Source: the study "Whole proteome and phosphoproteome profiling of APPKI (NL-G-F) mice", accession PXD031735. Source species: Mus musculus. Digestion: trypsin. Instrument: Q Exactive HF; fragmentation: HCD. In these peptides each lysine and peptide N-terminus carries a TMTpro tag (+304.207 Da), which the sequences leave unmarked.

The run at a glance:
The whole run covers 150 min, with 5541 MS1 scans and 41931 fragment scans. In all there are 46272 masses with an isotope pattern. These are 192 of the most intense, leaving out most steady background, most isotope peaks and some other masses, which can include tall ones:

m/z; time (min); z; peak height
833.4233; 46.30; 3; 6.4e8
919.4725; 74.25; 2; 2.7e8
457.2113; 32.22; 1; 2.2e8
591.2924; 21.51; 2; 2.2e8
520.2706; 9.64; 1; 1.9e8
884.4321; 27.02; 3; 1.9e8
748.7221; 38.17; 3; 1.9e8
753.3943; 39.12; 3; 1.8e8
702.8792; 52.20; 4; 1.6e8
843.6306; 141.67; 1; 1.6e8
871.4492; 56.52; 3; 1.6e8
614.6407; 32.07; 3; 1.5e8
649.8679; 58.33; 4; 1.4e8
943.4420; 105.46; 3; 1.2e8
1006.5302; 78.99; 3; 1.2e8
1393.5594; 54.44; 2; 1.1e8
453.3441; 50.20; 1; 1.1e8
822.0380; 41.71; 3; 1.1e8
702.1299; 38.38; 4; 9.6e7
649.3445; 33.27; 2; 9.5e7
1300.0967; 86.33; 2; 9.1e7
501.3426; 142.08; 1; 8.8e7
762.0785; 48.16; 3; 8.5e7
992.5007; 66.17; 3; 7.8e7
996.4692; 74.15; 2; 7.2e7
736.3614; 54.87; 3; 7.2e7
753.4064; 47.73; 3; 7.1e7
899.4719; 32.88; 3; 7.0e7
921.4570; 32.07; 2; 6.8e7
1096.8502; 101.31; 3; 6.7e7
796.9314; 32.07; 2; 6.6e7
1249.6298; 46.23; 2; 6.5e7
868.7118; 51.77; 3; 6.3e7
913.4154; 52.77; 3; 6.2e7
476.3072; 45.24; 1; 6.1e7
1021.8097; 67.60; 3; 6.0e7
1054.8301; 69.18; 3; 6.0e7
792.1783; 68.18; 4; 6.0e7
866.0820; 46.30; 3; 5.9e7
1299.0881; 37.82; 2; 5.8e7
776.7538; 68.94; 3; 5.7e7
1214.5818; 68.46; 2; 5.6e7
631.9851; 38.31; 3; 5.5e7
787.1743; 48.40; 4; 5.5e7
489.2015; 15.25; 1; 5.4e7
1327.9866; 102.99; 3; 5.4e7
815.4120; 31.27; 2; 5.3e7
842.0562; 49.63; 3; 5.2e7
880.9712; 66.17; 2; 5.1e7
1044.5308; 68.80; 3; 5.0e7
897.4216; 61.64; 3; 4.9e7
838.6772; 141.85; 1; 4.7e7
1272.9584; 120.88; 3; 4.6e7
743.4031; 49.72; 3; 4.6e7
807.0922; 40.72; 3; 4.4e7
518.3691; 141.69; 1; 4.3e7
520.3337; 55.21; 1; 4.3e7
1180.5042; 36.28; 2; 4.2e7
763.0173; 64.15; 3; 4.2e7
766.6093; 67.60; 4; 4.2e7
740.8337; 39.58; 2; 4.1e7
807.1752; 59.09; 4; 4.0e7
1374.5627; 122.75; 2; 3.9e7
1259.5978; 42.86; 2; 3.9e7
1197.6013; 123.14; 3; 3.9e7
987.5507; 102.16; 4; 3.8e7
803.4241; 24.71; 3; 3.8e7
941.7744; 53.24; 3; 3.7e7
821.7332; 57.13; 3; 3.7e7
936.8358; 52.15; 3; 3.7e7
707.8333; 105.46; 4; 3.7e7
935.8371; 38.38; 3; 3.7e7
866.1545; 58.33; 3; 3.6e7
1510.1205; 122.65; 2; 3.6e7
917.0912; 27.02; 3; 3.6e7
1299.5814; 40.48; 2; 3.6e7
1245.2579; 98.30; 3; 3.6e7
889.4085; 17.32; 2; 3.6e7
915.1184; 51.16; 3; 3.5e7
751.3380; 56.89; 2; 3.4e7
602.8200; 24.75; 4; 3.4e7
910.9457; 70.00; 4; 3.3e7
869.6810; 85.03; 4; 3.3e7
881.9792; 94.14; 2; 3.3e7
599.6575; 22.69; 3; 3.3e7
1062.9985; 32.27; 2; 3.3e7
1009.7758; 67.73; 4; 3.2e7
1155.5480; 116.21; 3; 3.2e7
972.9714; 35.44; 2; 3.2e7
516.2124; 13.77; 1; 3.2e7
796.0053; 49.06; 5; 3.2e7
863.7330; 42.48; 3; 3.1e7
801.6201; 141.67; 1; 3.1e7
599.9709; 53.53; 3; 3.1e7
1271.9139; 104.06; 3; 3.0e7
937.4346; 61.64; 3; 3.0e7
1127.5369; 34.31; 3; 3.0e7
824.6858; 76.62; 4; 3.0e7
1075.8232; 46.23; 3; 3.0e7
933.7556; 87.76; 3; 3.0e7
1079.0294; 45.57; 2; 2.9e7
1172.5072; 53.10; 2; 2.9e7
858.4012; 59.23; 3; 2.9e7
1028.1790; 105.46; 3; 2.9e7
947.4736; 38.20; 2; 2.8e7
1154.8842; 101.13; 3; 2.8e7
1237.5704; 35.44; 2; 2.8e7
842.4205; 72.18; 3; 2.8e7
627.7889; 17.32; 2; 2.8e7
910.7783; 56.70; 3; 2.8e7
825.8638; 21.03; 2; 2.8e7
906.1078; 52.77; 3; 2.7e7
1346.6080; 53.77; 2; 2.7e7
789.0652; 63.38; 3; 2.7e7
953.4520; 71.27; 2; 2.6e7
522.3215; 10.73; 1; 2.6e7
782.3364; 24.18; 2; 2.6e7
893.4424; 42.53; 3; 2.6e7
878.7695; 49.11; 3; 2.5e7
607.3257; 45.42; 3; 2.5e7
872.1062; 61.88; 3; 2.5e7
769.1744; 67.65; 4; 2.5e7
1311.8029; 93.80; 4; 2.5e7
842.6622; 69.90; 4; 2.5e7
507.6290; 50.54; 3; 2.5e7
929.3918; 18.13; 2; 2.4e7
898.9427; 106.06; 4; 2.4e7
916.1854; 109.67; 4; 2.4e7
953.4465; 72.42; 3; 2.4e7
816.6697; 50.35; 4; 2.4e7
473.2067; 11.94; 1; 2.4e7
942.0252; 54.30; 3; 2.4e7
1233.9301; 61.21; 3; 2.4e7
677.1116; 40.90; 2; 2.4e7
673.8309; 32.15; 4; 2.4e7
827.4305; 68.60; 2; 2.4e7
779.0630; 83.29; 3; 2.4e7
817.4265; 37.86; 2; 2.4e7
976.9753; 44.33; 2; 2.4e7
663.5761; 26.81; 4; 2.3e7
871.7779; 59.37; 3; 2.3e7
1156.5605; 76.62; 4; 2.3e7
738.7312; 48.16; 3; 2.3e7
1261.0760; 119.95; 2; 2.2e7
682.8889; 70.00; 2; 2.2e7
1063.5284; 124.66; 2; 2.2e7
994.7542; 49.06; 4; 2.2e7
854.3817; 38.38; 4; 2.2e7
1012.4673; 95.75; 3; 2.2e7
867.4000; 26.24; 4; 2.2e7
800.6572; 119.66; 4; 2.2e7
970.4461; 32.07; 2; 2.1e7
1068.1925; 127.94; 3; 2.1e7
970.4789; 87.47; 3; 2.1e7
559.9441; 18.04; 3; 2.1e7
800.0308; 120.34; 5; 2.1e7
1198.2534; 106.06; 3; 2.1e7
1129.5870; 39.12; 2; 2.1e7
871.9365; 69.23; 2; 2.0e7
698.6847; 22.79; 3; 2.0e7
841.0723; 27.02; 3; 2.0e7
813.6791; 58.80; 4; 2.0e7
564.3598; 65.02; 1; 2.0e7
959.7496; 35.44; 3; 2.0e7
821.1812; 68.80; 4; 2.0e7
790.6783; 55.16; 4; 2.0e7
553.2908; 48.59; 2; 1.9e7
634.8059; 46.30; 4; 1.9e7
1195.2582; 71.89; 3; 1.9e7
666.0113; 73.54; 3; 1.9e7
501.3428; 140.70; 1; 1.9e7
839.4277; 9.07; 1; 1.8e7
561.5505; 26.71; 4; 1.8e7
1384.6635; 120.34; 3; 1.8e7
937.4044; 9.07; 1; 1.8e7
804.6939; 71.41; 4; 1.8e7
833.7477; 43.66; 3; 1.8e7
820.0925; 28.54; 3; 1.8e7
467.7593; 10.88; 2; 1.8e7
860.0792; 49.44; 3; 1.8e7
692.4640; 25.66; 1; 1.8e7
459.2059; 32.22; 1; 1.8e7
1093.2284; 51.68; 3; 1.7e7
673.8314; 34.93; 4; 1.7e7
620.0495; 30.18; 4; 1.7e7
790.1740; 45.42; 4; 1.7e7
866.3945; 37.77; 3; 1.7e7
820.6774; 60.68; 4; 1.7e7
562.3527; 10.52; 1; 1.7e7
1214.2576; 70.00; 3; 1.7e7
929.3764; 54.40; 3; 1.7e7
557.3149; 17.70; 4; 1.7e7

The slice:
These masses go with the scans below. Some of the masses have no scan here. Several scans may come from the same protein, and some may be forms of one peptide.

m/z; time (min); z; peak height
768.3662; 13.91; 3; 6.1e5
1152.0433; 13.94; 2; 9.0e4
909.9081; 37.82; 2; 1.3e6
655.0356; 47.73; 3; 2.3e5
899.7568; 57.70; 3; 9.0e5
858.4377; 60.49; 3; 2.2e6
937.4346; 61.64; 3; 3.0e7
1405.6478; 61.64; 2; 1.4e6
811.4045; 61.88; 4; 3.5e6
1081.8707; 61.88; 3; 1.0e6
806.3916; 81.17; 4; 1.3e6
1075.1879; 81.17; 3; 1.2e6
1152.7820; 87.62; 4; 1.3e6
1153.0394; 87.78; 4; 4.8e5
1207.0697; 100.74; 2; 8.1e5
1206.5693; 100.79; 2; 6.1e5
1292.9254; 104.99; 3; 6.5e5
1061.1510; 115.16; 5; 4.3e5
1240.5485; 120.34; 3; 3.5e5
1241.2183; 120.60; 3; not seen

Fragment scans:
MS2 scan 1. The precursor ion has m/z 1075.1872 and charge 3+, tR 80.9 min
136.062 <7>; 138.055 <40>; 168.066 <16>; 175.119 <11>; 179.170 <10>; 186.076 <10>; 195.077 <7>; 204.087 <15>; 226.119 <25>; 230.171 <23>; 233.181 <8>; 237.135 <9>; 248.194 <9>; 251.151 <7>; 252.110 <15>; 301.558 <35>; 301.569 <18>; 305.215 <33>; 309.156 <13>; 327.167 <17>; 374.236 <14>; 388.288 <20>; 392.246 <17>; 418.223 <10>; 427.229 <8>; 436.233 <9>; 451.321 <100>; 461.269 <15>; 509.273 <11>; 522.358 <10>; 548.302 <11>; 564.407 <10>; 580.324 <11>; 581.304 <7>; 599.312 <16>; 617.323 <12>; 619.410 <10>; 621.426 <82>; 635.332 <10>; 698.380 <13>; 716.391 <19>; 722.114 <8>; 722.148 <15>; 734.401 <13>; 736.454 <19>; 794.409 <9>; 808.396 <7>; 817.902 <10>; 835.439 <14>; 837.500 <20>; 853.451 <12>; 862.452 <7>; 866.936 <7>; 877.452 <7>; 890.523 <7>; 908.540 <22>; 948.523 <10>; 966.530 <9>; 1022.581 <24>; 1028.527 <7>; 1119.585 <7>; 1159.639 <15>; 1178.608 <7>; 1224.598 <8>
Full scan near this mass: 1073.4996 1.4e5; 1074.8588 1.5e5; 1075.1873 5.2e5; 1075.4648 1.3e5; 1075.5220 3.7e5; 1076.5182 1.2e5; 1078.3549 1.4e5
Fragment matches: 451.321 = y1, 621.426 = y3, 305.215 = whole tag, 1022.581 = y7, 908.540 = y6, 837.500 = y5, 736.454 = y4, 392.246 = b1, 461.269 = b2-H3PO4, 1159.639 = y8, 734.401 = b5-H3PO4, 580.324 = y8 2+, 548.302 = b3-H3PO4, 564.407 = y2, 635.332 = b4-H3PO4, 436.233 = b6-H3PO4 2+, 890.523 = y6-H2O
Rank 1: SS[+79.9663]SSVHLM[+15.9949]EPQT[+79.9663]TVVHNATDGIK isolated at M+1
Confidence: 15%
Alternative assignments: SSSS[+79.9663]VHLM[+15.9949]EPQT[+79.9663]TVVHNATDGIK isolated at M+1 - 15%; SS[+79.9663]SSVHLM[+15.9949]EPQTT[+79.9663]VVHNATDGIK isolated at M+1 - 15%; SSSS[+79.9663]VHLM[+15.9949]EPQTT[+79.9663]VVHNATDGIK isolated at M+1 - 15%
The doubt is over which residue is modified.

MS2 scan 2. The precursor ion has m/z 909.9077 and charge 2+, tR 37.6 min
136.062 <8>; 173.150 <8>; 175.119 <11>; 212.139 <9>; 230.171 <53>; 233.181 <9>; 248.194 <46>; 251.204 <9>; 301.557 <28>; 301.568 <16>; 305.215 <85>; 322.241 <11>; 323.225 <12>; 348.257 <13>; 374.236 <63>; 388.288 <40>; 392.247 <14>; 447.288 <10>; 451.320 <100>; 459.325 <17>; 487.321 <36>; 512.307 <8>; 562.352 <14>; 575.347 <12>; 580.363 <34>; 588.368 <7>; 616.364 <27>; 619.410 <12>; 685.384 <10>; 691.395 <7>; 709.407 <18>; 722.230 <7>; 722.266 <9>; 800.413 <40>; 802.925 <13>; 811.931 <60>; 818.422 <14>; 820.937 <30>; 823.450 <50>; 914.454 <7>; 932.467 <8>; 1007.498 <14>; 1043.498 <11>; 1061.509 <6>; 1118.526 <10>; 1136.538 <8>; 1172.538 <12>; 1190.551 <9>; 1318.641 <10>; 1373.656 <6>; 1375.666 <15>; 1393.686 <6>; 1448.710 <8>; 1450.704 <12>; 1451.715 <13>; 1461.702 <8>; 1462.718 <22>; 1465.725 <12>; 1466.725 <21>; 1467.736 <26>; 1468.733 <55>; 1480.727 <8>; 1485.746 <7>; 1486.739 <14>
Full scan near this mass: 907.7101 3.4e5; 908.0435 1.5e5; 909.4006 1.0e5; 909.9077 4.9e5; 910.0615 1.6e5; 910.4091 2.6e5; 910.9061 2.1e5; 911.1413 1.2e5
Fragment matches: 451.320 = y1, 305.215 = whole tag, 823.450 = y4, 487.321 = b2-H3PO4, 580.363 = y2, 616.364 = b3-H3PO4, 709.407 = y3, 562.352 = y2-H2O, 1007.498 = y6-H3PO4, 1136.538 = y7-H3PO4, 691.395 = y3-H2O
Rank 1: S[+79.9663]LES[+79.9663]DNEEK
Confidence: 99%
Alternative assignments: none close

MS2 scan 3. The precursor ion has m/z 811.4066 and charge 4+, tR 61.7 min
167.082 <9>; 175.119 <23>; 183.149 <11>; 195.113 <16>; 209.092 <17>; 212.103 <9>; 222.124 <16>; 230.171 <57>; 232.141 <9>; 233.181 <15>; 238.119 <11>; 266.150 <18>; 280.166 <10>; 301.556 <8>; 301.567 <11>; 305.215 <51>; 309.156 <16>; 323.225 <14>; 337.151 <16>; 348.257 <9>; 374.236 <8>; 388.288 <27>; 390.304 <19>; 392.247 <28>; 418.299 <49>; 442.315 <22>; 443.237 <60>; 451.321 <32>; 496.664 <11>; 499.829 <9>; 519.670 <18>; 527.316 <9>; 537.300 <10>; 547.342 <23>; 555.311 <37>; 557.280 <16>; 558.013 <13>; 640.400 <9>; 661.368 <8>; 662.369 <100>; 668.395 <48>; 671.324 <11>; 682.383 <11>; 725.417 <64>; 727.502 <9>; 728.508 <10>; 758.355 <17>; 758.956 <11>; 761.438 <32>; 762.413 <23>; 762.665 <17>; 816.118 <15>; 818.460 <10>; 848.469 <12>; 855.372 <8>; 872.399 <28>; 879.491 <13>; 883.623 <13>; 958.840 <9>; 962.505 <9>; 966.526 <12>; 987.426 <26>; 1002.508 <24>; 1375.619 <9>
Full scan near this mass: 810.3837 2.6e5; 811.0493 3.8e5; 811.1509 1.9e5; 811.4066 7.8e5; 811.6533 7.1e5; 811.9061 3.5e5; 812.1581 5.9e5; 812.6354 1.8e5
Fragment matches: 662.369 = b3, 305.215 = whole tag, 418.299 = b1, 451.321 = y1, 761.438 = b4, 1002.508 = b7-H3PO4, 547.342 = b2, 442.315 = y2 2+, 390.304 = a1, 883.623 = y2, 496.664 = y5 3+, 818.460 = b5, 1375.619 = b10-H3PO4, 499.829 = y3 2+
Rank 1: IEDVGS[+79.9663]DEEDDS[+79.9663]GKDKK
Confidence: 99%
Alternative assignments: none close

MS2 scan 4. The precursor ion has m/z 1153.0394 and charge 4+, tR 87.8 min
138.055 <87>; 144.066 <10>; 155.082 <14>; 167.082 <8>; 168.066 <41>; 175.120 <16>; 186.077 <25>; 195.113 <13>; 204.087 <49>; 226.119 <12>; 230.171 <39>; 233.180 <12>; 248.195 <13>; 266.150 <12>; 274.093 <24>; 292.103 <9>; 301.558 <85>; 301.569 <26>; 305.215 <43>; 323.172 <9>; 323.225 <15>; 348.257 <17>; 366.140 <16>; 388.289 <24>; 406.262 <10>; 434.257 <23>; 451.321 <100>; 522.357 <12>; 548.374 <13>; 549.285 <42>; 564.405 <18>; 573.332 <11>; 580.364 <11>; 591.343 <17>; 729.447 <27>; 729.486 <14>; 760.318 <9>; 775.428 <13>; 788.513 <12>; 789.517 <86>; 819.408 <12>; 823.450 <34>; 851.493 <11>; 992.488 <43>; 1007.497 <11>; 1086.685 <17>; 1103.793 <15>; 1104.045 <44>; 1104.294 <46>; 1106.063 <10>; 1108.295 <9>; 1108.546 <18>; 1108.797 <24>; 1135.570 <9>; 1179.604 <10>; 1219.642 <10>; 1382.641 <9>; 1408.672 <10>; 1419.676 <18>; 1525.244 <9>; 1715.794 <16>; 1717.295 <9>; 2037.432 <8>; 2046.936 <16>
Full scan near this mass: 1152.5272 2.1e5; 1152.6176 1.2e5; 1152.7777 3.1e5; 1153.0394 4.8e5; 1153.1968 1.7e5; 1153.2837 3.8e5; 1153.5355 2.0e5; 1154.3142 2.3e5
Fragment matches: 451.321 = y1, 992.488 = b6, 305.215 = whole tag, 549.285 = b2, 823.450 = y4, 434.257 = b1, 580.364 = y2, 1007.497 = y6-H3PO4, 1106.063 = b14 2+, 406.262 = a1
Rank 1: EDTQVDSEARPMKDETFGEYRS[+79.9663]LES[+79.9663]DNEEK isolated at M+2
Confidence: 35%
Alternative assignments: EDTQVDSEARPMKDET[+79.9663]FGEYRSLES[+79.9663]DNEEK isolated at M+2 - 20%; EDTQVDSEARPMKDETFGEY[+79.9663]RSLES[+79.9663]DNEEK isolated at M+2 - 20%
The doubt is over which residue is modified.

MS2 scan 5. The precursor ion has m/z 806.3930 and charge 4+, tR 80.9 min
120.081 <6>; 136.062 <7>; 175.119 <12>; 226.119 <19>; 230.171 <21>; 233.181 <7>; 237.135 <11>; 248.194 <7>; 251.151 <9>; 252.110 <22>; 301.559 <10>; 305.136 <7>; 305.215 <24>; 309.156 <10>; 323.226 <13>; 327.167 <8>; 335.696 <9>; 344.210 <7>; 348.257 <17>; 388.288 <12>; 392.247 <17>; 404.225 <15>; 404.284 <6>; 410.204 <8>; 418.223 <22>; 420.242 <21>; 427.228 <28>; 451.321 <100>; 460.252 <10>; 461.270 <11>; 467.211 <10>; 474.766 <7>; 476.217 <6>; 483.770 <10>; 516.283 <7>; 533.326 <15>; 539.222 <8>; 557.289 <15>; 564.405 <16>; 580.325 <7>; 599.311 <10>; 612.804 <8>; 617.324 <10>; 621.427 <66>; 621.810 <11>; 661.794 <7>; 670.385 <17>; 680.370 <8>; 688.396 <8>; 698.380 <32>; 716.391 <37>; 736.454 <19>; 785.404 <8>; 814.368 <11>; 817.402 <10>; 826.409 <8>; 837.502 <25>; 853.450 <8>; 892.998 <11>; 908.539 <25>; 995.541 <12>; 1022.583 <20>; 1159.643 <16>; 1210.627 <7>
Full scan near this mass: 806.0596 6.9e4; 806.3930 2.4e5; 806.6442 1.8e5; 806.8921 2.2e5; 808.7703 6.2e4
Fragment matches: 451.321 = y1, 621.427 = y3, 837.502 = y5, 908.539 = y6, 305.215 = whole tag, 420.242 = y9 3+, 1022.583 = y7, 736.454 = y4, 670.385 = y10-H2O 2+, 392.247 = b1, 564.405 = y2, 1159.643 = y8, 461.270 = b2-H3PO4, 892.998 = y14 2+, 814.368 = b5-H3PO4, 309.156 = internal PQT-H2O, 327.167 = internal PQT, 580.325 = y8 2+, 476.217 = b6-H3PO4 2+
Rank 1: SS[+79.9663]SS[+79.9663]VHLM[+15.9949]EPQTTVVHNATDGIK
Confidence: 40%
Alternative assignments: SS[+79.9663]S[+79.9663]SVHLM[+15.9949]EPQTTVVHNATDGIK - 30%; SSS[+79.9663]S[+79.9663]VHLM[+15.9949]EPQTTVVHNATDGIK - 20%
The doubt is over which residue is modified.

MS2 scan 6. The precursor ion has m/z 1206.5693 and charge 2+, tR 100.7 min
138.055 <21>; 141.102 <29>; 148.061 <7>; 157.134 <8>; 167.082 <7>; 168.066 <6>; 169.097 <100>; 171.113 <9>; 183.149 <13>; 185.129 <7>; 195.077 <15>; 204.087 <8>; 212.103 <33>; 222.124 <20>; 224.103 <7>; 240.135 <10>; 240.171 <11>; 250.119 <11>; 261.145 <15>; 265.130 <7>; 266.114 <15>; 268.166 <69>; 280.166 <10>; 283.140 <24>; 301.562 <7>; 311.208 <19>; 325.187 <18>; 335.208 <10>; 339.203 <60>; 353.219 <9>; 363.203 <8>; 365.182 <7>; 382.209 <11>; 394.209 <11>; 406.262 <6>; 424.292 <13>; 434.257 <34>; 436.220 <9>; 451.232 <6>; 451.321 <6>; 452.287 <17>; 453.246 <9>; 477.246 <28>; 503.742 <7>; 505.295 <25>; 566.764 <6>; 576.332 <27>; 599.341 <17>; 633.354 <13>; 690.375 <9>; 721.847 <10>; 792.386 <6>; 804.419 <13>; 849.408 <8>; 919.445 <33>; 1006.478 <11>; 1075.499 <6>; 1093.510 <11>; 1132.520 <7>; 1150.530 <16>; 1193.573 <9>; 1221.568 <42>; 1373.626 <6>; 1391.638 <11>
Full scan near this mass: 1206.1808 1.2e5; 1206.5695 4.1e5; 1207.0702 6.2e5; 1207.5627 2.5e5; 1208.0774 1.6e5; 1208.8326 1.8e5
Fragment matches: 268.166 = internal PAV, 339.203 = internal PAVA, 1221.568 = b11, 434.257 = b1, 919.445 = b7, 576.332 = b3, 505.295 = b2, 283.140 = internal NPA, 325.187 = internal PIN, 452.287 = internal PAVAL, 599.341 = y6, 1150.530 = b10, 261.145 = y2, 804.419 = b6, 633.354 = b4, 1391.638 = b13-H3PO4, 1006.478 = b8, 1093.510 = b9, 382.209 = internal NPAV, 690.375 = b5, 1193.573 = a11, 148.061 = y1, 1132.520 = b10-H2O, 1075.499 = b9-H2O, 406.262 = a1
Rank 1: EAAGGNDSSGATS[+79.9663]PINPAVALE
Confidence: 95%
Alternative assignments: none close

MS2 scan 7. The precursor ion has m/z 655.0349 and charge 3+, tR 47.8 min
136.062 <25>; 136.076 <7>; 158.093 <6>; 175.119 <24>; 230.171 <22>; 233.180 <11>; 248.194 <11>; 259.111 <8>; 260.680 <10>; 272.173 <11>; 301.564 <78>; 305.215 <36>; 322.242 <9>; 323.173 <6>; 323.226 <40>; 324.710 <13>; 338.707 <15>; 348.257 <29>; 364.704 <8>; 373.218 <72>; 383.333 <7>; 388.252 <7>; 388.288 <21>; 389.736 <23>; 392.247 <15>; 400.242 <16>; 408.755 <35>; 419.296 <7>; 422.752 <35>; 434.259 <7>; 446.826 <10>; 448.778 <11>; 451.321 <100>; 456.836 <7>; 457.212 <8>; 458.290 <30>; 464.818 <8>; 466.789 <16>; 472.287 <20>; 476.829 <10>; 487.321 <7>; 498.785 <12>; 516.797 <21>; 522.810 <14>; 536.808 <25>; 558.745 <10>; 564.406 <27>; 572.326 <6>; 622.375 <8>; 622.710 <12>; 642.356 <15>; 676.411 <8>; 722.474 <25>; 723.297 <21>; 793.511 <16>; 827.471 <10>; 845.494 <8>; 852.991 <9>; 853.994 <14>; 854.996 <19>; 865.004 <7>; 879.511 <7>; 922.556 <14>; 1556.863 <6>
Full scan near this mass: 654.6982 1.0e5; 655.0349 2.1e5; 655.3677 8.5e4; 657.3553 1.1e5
Fragment matches: 451.321 = y1, 373.218 = b4-H3PO4 2+, 305.215 = whole tag, 422.752 = b5-H3PO4 2+, 564.406 = y2, 536.808 = b7-H3PO4 2+, 722.474 = y4, 472.287 = b6-H3PO4 2+, 793.511 = y5, 338.707 = b3 2+, 922.556 = y6, 622.710 = parent-H3PO4 3+ 13C, 622.375 = parent-H3PO4 3+, 676.411 = b3, 388.252 = y5-H2O 2+, 572.326 = b8-H3PO4 2+
Rank 1: RSQS[+79.9663]VVEAGTLK
Confidence: 99%
Alternative assignments: none close

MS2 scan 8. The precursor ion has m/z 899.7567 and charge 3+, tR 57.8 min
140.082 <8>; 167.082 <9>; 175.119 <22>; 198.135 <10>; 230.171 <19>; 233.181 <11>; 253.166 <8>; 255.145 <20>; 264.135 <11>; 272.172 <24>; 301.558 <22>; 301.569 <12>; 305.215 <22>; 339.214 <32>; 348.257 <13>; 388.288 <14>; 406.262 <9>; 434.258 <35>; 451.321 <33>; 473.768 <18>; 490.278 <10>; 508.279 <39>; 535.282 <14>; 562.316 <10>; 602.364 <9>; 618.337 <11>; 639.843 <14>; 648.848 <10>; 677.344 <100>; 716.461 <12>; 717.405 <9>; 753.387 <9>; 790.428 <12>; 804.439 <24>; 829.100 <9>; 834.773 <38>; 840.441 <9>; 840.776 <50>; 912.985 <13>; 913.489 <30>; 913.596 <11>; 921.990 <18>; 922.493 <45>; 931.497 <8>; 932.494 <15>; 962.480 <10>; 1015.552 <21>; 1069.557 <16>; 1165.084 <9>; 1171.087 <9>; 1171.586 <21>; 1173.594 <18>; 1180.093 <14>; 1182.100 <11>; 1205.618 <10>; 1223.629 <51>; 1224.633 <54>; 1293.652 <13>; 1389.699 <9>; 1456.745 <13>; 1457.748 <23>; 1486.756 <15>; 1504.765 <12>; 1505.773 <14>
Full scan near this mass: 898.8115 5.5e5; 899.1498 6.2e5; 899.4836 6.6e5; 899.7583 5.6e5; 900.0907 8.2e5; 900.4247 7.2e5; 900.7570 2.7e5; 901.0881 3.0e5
Fragment matches: 677.344 = b3, 1224.633 = y11 13C, 1223.629 = y11, 508.279 = b6-H3PO4 2+, 434.258 = b1, 272.172 = y2, 804.439 = y7, 175.119 = y1, 305.215 = whole tag, 1015.552 = b6-H3PO4, 255.145 = y2-NH3, 473.768 = b5 2+, 1069.557 = y9, 1486.756 = y14-H3PO4, 932.494 = y8, 535.282 = y9 2+, 790.428 = b4, 618.337 = y5, 490.278 = y4, 1205.618 = y11-H2O, 562.316 = b2, 1389.699 = y13-H3PO4, 406.262 = a1, 717.405 = y6
Rank 1: EQDLRS[+79.9663]PPS[+79.9663]PGHQSVQAFPR
Confidence: 99%
Alternative assignments: none close

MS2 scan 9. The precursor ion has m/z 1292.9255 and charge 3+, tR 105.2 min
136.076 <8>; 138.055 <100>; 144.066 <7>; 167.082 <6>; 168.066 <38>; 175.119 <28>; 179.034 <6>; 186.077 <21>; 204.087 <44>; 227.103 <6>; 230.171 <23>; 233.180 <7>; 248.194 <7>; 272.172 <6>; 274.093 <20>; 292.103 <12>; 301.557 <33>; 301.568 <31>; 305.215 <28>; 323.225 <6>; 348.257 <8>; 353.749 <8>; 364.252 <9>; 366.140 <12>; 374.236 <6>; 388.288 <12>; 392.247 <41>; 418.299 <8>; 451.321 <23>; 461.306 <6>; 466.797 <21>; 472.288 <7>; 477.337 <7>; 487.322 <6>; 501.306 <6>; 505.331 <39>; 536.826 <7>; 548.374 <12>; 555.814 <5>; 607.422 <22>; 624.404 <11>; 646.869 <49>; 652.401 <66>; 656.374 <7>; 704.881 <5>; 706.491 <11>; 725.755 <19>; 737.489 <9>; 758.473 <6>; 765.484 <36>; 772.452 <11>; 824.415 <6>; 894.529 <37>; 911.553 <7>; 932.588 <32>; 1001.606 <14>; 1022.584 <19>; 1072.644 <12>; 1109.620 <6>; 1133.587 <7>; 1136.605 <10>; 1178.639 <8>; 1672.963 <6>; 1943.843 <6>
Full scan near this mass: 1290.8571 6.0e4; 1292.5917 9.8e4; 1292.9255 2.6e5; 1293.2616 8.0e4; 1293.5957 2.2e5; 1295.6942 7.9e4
Fragment matches: 652.401 = b3, 646.869 = y9-H3PO4 2+, 392.247 = b1, 505.331 = b2, 894.529 = b5, 765.484 = b4, 932.588 = y5, 175.119 = y1, 305.215 = whole tag, 607.422 = y2, 466.797 = y5 2+, 1022.584 = b6, 1001.606 = y6-H3PO4, 1072.644 = y7-H3PO4, 706.491 = y3, 624.404 = a3, 364.252 = a1, 737.489 = a4, 136.076 = immonium Y, 353.749 = y3 2+, 1178.639 = b8-H3PO4, 477.337 = a2, 536.826 = y7-H3PO4 2+, 758.473 = internal PEVK, 487.322 = b2-H2O, 1109.620 = b7, 227.103 = internal PE, 501.306 = y6-H3PO4 2+
Rank 1: SLFLEQSS[+79.9663]AGQYTNSDEEDGYAS[+79.9663]PEVKR isolated at M+1
Confidence: 45%
Alternative assignments: SLFLEQSSAGQYTNS[+79.9663]DEEDGYAS[+79.9663]PEVKR isolated at M+1 - 20%; SLFLEQSSAGQY[+79.9663]TNSDEEDGYAS[+79.9663]PEVKR isolated at M+1 - 15%; SLFLEQSSAGQYT[+79.9663]NSDEEDGYAS[+79.9663]PEVKR isolated at M+1 - 10%
The doubt is over which residue is modified.

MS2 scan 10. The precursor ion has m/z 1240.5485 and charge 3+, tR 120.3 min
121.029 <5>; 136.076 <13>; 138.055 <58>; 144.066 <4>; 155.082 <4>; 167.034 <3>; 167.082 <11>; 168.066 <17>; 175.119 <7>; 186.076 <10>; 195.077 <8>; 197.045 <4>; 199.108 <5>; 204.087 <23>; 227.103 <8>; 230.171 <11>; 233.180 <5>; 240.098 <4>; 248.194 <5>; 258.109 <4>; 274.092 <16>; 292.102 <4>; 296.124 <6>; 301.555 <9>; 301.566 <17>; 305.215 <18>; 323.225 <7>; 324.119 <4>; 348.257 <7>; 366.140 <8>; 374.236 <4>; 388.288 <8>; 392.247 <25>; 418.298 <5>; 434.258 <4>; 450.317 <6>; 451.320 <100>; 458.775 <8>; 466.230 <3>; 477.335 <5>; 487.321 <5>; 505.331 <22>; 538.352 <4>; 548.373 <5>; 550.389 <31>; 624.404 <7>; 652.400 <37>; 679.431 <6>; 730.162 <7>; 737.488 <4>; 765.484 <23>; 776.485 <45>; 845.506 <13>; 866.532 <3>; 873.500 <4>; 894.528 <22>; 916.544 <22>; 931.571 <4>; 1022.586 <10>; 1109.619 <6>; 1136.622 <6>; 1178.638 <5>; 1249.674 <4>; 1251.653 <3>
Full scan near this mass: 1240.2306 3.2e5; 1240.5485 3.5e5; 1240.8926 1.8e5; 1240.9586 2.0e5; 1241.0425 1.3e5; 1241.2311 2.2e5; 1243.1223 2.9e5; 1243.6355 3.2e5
Fragment matches: 451.320 = y1, 776.485 = y4, 652.400 = b3, 550.389 = y2, 392.247 = b1, 765.484 = b4, 505.331 = b2, 894.528 = b5, 916.544 = y6-H3PO4, 305.215 = whole tag, 136.076 = immonium Y, 845.506 = y5-H3PO4, 1022.586 = b6, 227.103 = internal PE, 458.775 = y6-H3PO4 2+, 624.404 = a3, 679.431 = y3, 1109.619 = b7, 1136.622 = y8-H3PO4, 199.108 = internal PE-CO, 487.321 = b2-H2O, 1178.638 = b8-H3PO4, 477.335 = a2, 240.098 = internal EQ-H2O, 258.109 = internal EQ, 1249.674 = b9-H3PO4, 737.488 = a4, 1251.653 = y9-H3PO4, 866.532 = a5
Rank 1: SLFLEQSS[+79.9663]AGQYTNSDEEDGYAS[+79.9663]PEVK
Confidence: 50%
Alternative assignments: SLFLEQSSAGQYTNS[+79.9663]DEEDGYAS[+79.9663]PEVK - 15%; SLFLEQSSAGQY[+79.9663]TNSDEEDGYAS[+79.9663]PEVK - 10%; SLFLEQSSAGQYT[+79.9663]NSDEEDGYAS[+79.9663]PEVK - 10%
The doubt is over which residue is modified.

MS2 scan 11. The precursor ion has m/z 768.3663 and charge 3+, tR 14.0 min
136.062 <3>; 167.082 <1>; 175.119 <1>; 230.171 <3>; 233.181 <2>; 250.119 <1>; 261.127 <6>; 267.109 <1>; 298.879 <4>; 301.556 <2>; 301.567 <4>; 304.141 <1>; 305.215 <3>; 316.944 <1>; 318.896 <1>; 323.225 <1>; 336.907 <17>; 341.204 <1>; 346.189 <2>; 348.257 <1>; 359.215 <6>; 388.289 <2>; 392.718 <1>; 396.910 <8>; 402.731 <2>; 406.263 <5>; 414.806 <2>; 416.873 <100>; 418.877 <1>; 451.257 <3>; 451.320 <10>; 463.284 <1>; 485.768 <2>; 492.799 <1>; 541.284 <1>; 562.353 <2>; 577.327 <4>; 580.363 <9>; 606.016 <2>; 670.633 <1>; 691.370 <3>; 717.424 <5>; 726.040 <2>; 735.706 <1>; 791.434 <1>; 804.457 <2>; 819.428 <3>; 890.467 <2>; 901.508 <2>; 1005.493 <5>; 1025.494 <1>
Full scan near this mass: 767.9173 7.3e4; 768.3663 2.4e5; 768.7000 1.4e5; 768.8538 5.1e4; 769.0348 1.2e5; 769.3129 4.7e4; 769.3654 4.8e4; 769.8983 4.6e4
Fragment matches: 451.320 = y1, 580.363 = y2, 359.215 = y3 2+, 717.424 = y3, 1005.493 = b7, 406.263 = b1, 577.327 = b3, 305.215 = whole tag, 819.428 = b5, 691.370 = b4, 451.257 = y5 2+, 901.508 = y5, 485.768 = y6-H3PO4 2+, 804.457 = y4, 890.467 = b6, 562.353 = y2-H2O, 402.731 = y4 2+, 463.284 = b2, 735.706 = parent-H3PO4 3+, 791.434 = a5
Rank 1: TGNNQADTES[+79.9663]PSHEK
Confidence: 95%
Alternative assignments: none close

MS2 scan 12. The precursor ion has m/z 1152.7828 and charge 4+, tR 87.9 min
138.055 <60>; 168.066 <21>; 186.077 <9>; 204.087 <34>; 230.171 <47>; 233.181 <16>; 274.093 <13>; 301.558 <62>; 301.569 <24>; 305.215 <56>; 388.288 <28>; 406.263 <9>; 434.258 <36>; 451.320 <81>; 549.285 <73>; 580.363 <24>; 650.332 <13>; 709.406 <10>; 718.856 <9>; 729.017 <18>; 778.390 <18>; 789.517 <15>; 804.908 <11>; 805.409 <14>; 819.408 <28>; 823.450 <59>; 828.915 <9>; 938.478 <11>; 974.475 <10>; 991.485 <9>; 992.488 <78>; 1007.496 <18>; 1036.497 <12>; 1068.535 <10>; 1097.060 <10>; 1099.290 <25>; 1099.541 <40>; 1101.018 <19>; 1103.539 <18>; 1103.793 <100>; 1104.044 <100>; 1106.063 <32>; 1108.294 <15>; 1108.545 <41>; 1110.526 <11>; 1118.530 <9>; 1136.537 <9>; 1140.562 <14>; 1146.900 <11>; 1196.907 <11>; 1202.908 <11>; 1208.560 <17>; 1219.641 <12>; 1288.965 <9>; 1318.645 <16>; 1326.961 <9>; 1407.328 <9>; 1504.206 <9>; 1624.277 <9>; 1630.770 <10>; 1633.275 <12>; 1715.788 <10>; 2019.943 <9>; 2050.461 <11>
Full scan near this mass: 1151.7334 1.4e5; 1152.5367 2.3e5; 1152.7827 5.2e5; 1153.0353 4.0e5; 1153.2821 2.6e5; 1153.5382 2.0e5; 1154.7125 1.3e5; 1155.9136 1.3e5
Fragment matches: 451.320 = y1, 992.488 = b6, 549.285 = b2, 823.450 = y4, 305.215 = whole tag, 434.258 = b1, 1106.063 = b14 2+, 580.363 = y2, 778.390 = b4, 1007.496 = y6-H3PO4, 1208.560 = b8, 650.332 = b3, 938.478 = y5, 974.475 = b6-H2O, 709.406 = y3, 1630.770 = b22 2+, 1097.060 = b14-H2O 2+, 1136.537 = y7-H3PO4, 406.263 = a1
Rank 1: EDTQVDSEARPMKDETFGEYRS[+79.9663]LES[+79.9663]DNEEK isolated at M+1
Confidence: 40%
Alternative assignments: EDTQVDSEARPMKDET[+79.9663]FGEYRSLES[+79.9663]DNEEK isolated at M+1 - 30%; EDTQVDSEARPMKDETFGEY[+79.9663]RSLES[+79.9663]DNEEK isolated at M+1 - 25%
The doubt is over which residue is modified.

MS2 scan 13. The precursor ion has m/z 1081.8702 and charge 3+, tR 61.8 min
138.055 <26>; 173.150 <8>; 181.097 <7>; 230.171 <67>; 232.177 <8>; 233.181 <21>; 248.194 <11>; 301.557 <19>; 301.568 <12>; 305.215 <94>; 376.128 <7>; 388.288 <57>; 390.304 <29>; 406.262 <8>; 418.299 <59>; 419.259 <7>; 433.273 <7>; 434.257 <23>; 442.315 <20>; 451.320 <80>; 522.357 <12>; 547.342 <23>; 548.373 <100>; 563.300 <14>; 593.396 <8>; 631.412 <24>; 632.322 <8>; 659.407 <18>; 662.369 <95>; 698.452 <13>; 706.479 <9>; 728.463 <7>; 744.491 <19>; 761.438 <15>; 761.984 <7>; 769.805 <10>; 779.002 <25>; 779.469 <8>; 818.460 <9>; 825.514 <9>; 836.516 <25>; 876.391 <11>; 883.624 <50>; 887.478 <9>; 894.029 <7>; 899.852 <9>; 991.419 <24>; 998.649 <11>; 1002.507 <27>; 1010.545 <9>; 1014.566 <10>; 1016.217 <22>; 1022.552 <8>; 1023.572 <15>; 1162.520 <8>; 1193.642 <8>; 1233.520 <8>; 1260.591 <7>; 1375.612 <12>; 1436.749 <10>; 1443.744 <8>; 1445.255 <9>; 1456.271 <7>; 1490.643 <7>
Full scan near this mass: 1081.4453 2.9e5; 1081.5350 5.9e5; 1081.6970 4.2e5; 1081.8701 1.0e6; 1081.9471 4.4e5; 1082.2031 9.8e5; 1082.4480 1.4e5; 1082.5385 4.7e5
Fragment matches: 662.369 = b3, 305.215 = whole tag, 451.320 = y1, 418.299 = b1, 883.624 = y2, 390.304 = a1, 1002.507 = b7-H3PO4, 779.002 = y6-H3PO4 2+, 836.516 = y7-H3PO4 2+, 547.342 = b2, 442.315 = y2 2+, 744.491 = y5 2+, 761.438 = b4, 1375.612 = b10-H3PO4, 998.649 = y3, 887.478 = b6-H3PO4, 818.460 = b5, 894.029 = y8-H3PO4 2+, 1490.643 = b11-H3PO4, 1260.591 = b9-H3PO4
Rank 1: IEDVGS[+79.9663]DEEDDS[+79.9663]GKDKK isolated at M+1
Confidence: 99%
Alternative assignments: none close

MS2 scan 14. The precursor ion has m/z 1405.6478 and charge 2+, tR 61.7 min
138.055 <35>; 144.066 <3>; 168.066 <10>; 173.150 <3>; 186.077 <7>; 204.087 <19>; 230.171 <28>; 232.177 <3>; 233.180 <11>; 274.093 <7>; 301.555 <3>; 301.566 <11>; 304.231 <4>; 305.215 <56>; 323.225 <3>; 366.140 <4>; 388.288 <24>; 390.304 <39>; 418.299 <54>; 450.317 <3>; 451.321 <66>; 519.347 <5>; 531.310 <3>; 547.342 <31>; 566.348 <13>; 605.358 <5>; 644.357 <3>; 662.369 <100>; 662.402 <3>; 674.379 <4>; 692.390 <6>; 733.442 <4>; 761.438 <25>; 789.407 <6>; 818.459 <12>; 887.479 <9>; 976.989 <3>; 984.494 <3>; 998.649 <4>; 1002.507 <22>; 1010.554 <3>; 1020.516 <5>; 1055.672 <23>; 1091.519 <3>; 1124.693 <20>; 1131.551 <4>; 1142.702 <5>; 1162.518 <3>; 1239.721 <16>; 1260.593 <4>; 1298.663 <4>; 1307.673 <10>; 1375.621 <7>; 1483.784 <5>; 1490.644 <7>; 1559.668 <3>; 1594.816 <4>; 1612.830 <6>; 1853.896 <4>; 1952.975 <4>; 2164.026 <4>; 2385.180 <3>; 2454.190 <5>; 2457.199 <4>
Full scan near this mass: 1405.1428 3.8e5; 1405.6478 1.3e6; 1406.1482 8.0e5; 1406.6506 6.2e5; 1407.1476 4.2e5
Compared with scan 3, the neutral mass is about 432.32 Da lighter. The peaks in common include that scan's b1, b2, b3, b4, b5 and y1.
Fragment matches: 662.369 = b3, 451.321 = y1, 305.215 = whole tag, 418.299 = b1, 390.304 = a1, 547.342 = b2, 761.438 = b4, 1055.672 = y4, 1002.507 = b7-H3PO4, 1124.693 = y5-H3PO4, 1239.721 = y6-H3PO4, 566.348 = y2, 818.459 = b5, 887.479 = b6-H3PO4, 1490.644 = b11-H3PO4, 1375.621 = b10-H3PO4, 1612.830 = y9-H3PO4, 605.358 = internal GKD, 519.347 = a2, 1483.784 = y8-H3PO4, 733.442 = a4, 1260.593 = b9-H3PO4, 998.649 = y3, 1131.551 = b8-H3PO4, 644.357 = b3-H2O
Rank 1: IEDVGS[+79.9663]DEEDDS[+79.9663]GKDK
Confidence: 99%
Alternative assignments: none close

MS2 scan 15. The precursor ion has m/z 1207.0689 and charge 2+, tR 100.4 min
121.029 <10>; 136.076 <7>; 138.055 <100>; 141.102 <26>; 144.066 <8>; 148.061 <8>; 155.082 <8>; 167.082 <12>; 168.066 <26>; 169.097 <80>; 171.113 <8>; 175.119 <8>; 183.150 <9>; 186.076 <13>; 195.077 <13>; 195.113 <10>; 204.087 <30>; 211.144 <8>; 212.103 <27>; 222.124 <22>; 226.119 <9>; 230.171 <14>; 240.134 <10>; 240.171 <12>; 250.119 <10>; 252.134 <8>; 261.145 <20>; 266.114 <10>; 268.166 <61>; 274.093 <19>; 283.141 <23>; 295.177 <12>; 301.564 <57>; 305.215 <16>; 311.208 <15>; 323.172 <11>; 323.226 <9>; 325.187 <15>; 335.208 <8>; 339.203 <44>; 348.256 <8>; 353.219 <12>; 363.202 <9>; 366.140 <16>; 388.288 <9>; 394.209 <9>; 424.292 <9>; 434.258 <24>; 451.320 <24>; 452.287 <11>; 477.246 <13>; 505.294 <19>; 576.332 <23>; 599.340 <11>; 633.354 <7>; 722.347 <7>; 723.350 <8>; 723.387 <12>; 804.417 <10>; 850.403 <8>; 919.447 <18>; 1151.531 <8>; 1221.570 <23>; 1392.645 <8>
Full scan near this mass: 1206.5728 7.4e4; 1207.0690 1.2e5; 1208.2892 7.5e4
Fragment matches: 434.258 = b1, 1221.570 = b11, 576.332 = b3, 261.145 = y2, 505.294 = b2, 919.447 = b7, 305.215 = whole tag, 599.340 = y6, 804.417 = b6, 148.061 = y1, 633.354 = b4
Rank 1: EAAGGNDSSGATS[+79.9663]PINPAVALE isolated at M+1
Confidence: 85%
Alternative assignments: none close

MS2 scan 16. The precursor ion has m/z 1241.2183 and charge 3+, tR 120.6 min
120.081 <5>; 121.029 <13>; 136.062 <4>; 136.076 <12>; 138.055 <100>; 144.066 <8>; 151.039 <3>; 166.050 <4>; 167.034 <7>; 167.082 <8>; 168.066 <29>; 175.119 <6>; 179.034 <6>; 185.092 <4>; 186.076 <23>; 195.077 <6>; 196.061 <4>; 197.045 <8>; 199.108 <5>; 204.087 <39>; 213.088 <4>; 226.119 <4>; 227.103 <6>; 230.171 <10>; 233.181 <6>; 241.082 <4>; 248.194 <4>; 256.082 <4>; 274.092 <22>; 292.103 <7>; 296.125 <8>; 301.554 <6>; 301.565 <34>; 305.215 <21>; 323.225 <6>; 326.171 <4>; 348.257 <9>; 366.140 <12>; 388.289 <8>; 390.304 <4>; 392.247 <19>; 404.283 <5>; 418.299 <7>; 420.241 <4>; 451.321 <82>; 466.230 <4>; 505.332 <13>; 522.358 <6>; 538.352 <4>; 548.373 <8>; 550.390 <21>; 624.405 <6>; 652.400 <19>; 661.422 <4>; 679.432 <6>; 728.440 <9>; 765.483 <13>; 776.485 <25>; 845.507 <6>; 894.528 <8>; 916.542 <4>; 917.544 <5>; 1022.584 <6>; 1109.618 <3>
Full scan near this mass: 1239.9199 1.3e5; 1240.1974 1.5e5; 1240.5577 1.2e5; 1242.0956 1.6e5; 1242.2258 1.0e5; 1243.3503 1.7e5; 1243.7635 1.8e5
Fragment matches: 451.321 = y1, 776.485 = y4, 305.215 = whole tag, 550.390 = y2, 652.400 = b3, 392.247 = b1, 505.332 = b2, 765.483 = b4, 136.076 = immonium Y, 894.528 = b5, 1022.584 = b6, 624.405 = a3, 845.507 = y5-H3PO4, 679.432 = y3, 917.544 = y6-H3PO4 13C, 120.081 = immonium F, 916.542 = y6-H3PO4, 661.422 = y3-H2O, 326.171 = internal PEV, 1109.618 = b7
Rank 1: SLFLEQSS[+79.9663]AGQYTNSDEEDGYAS[+79.9663]PEVK isolated at M+2
Confidence: 45%
Alternative assignments: SLFLEQSSAGQYTNS[+79.9663]DEEDGYAS[+79.9663]PEVK isolated at M+2 - 10%; SLFLEQSSAGQYTNSDEEDGY[+79.9663]AS[+79.9663]PEVK isolated at M+2 - 10%; SLFLEQSSAGQY[+79.9663]TNSDEEDGYAS[+79.9663]PEVK isolated at M+2 - 10%
The doubt is over which residue is modified.

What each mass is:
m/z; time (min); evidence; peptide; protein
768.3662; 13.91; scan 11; TGNNQADTES[+79.9663]PSHEK; Cacna1c
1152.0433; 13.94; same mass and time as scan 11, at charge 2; TGNNQADTES[+79.9663]PSHEK; Cacna1c
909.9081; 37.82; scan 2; S[+79.9663]LES[+79.9663]DNEEK; L1cam
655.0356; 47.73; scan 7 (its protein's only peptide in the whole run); RSQS[+79.9663]VVEAGTLK; Clvs1 (rests on one peptide)
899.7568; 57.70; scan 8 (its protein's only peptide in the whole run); EQDLRS[+79.9663]PPS[+79.9663]PGHQSVQAFPR; Aatk (rests on one peptide)
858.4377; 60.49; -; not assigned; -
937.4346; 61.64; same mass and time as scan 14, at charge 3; IEDVGS[+79.9663]DEEDDS[+79.9663]GKDK; Hsp90ab1
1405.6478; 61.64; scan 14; IEDVGS[+79.9663]DEEDDS[+79.9663]GKDK; Hsp90ab1
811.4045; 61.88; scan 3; IEDVGS[+79.9663]DEEDDS[+79.9663]GKDKK; Hsp90ab1
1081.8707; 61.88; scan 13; IEDVGS[+79.9663]DEEDDS[+79.9663]GKDKK isolated at M+1; Hsp90ab1
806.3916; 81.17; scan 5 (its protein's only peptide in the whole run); SS[+79.9663]SS[+79.9663]VHLM[+15.9949]EPQTTVVHNATDGIK (site uncertain); Camk2g (rests on one peptide)
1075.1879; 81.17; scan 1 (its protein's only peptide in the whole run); SS[+79.9663]SSVHLM[+15.9949]EPQT[+79.9663]TVVHNATDGIK isolated at M+1 (only a guess); Camk2g, if the peptide is right (rests on one peptide)
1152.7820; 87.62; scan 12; EDTQVDSEARPMKDETFGEYRS[+79.9663]LES[+79.9663]DNEEK isolated at M+1 (site uncertain); L1cam
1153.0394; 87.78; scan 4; EDTQVDSEARPMKDETFGEYRS[+79.9663]LES[+79.9663]DNEEK isolated at M+2 (only a guess); L1cam, if the peptide is right
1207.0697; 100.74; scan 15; EAAGGNDSSGATS[+79.9663]PINPAVALE isolated at M+1; L1cam
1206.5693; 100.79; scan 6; EAAGGNDSSGATS[+79.9663]PINPAVALE; L1cam
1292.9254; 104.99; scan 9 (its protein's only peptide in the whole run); SLFLEQSS[+79.9663]AGQYTNSDEEDGYAS[+79.9663]PEVKR isolated at M+1 (site uncertain); Rimbp2 (rests on one peptide)
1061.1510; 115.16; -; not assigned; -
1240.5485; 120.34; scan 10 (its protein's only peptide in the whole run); SLFLEQSS[+79.9663]AGQYTNSDEEDGYAS[+79.9663]PEVK (site uncertain); Rimbp2 (rests on one peptide)
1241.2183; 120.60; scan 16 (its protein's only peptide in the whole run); SLFLEQSS[+79.9663]AGQYTNSDEEDGYAS[+79.9663]PEVK isolated at M+2 (only a guess); Rimbp2, if the peptide is right (rests on one peptide)

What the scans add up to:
- Scans 2, 6, 12 and 15: 3 peptides of Neural cell adhesion molecule L1 (L1cam, P11627). These scans cover residues 1160-1189 and 1239-1260 of its 1260 residues. Scan 4 may belong here too.
- Scans 3, 13 and 14: 2 peptides of Heat shock protein HSP 90-beta (Hsp90ab1, P11499). These scans cover residues 250-266 of its 724 residues.
- Scans 9 and 10: 2 peptides of RIMS-binding protein 2 (Rimbp2, Q80U40). These scans cover residues 706-733 of its 1072 residues. Scan 16 may belong here too.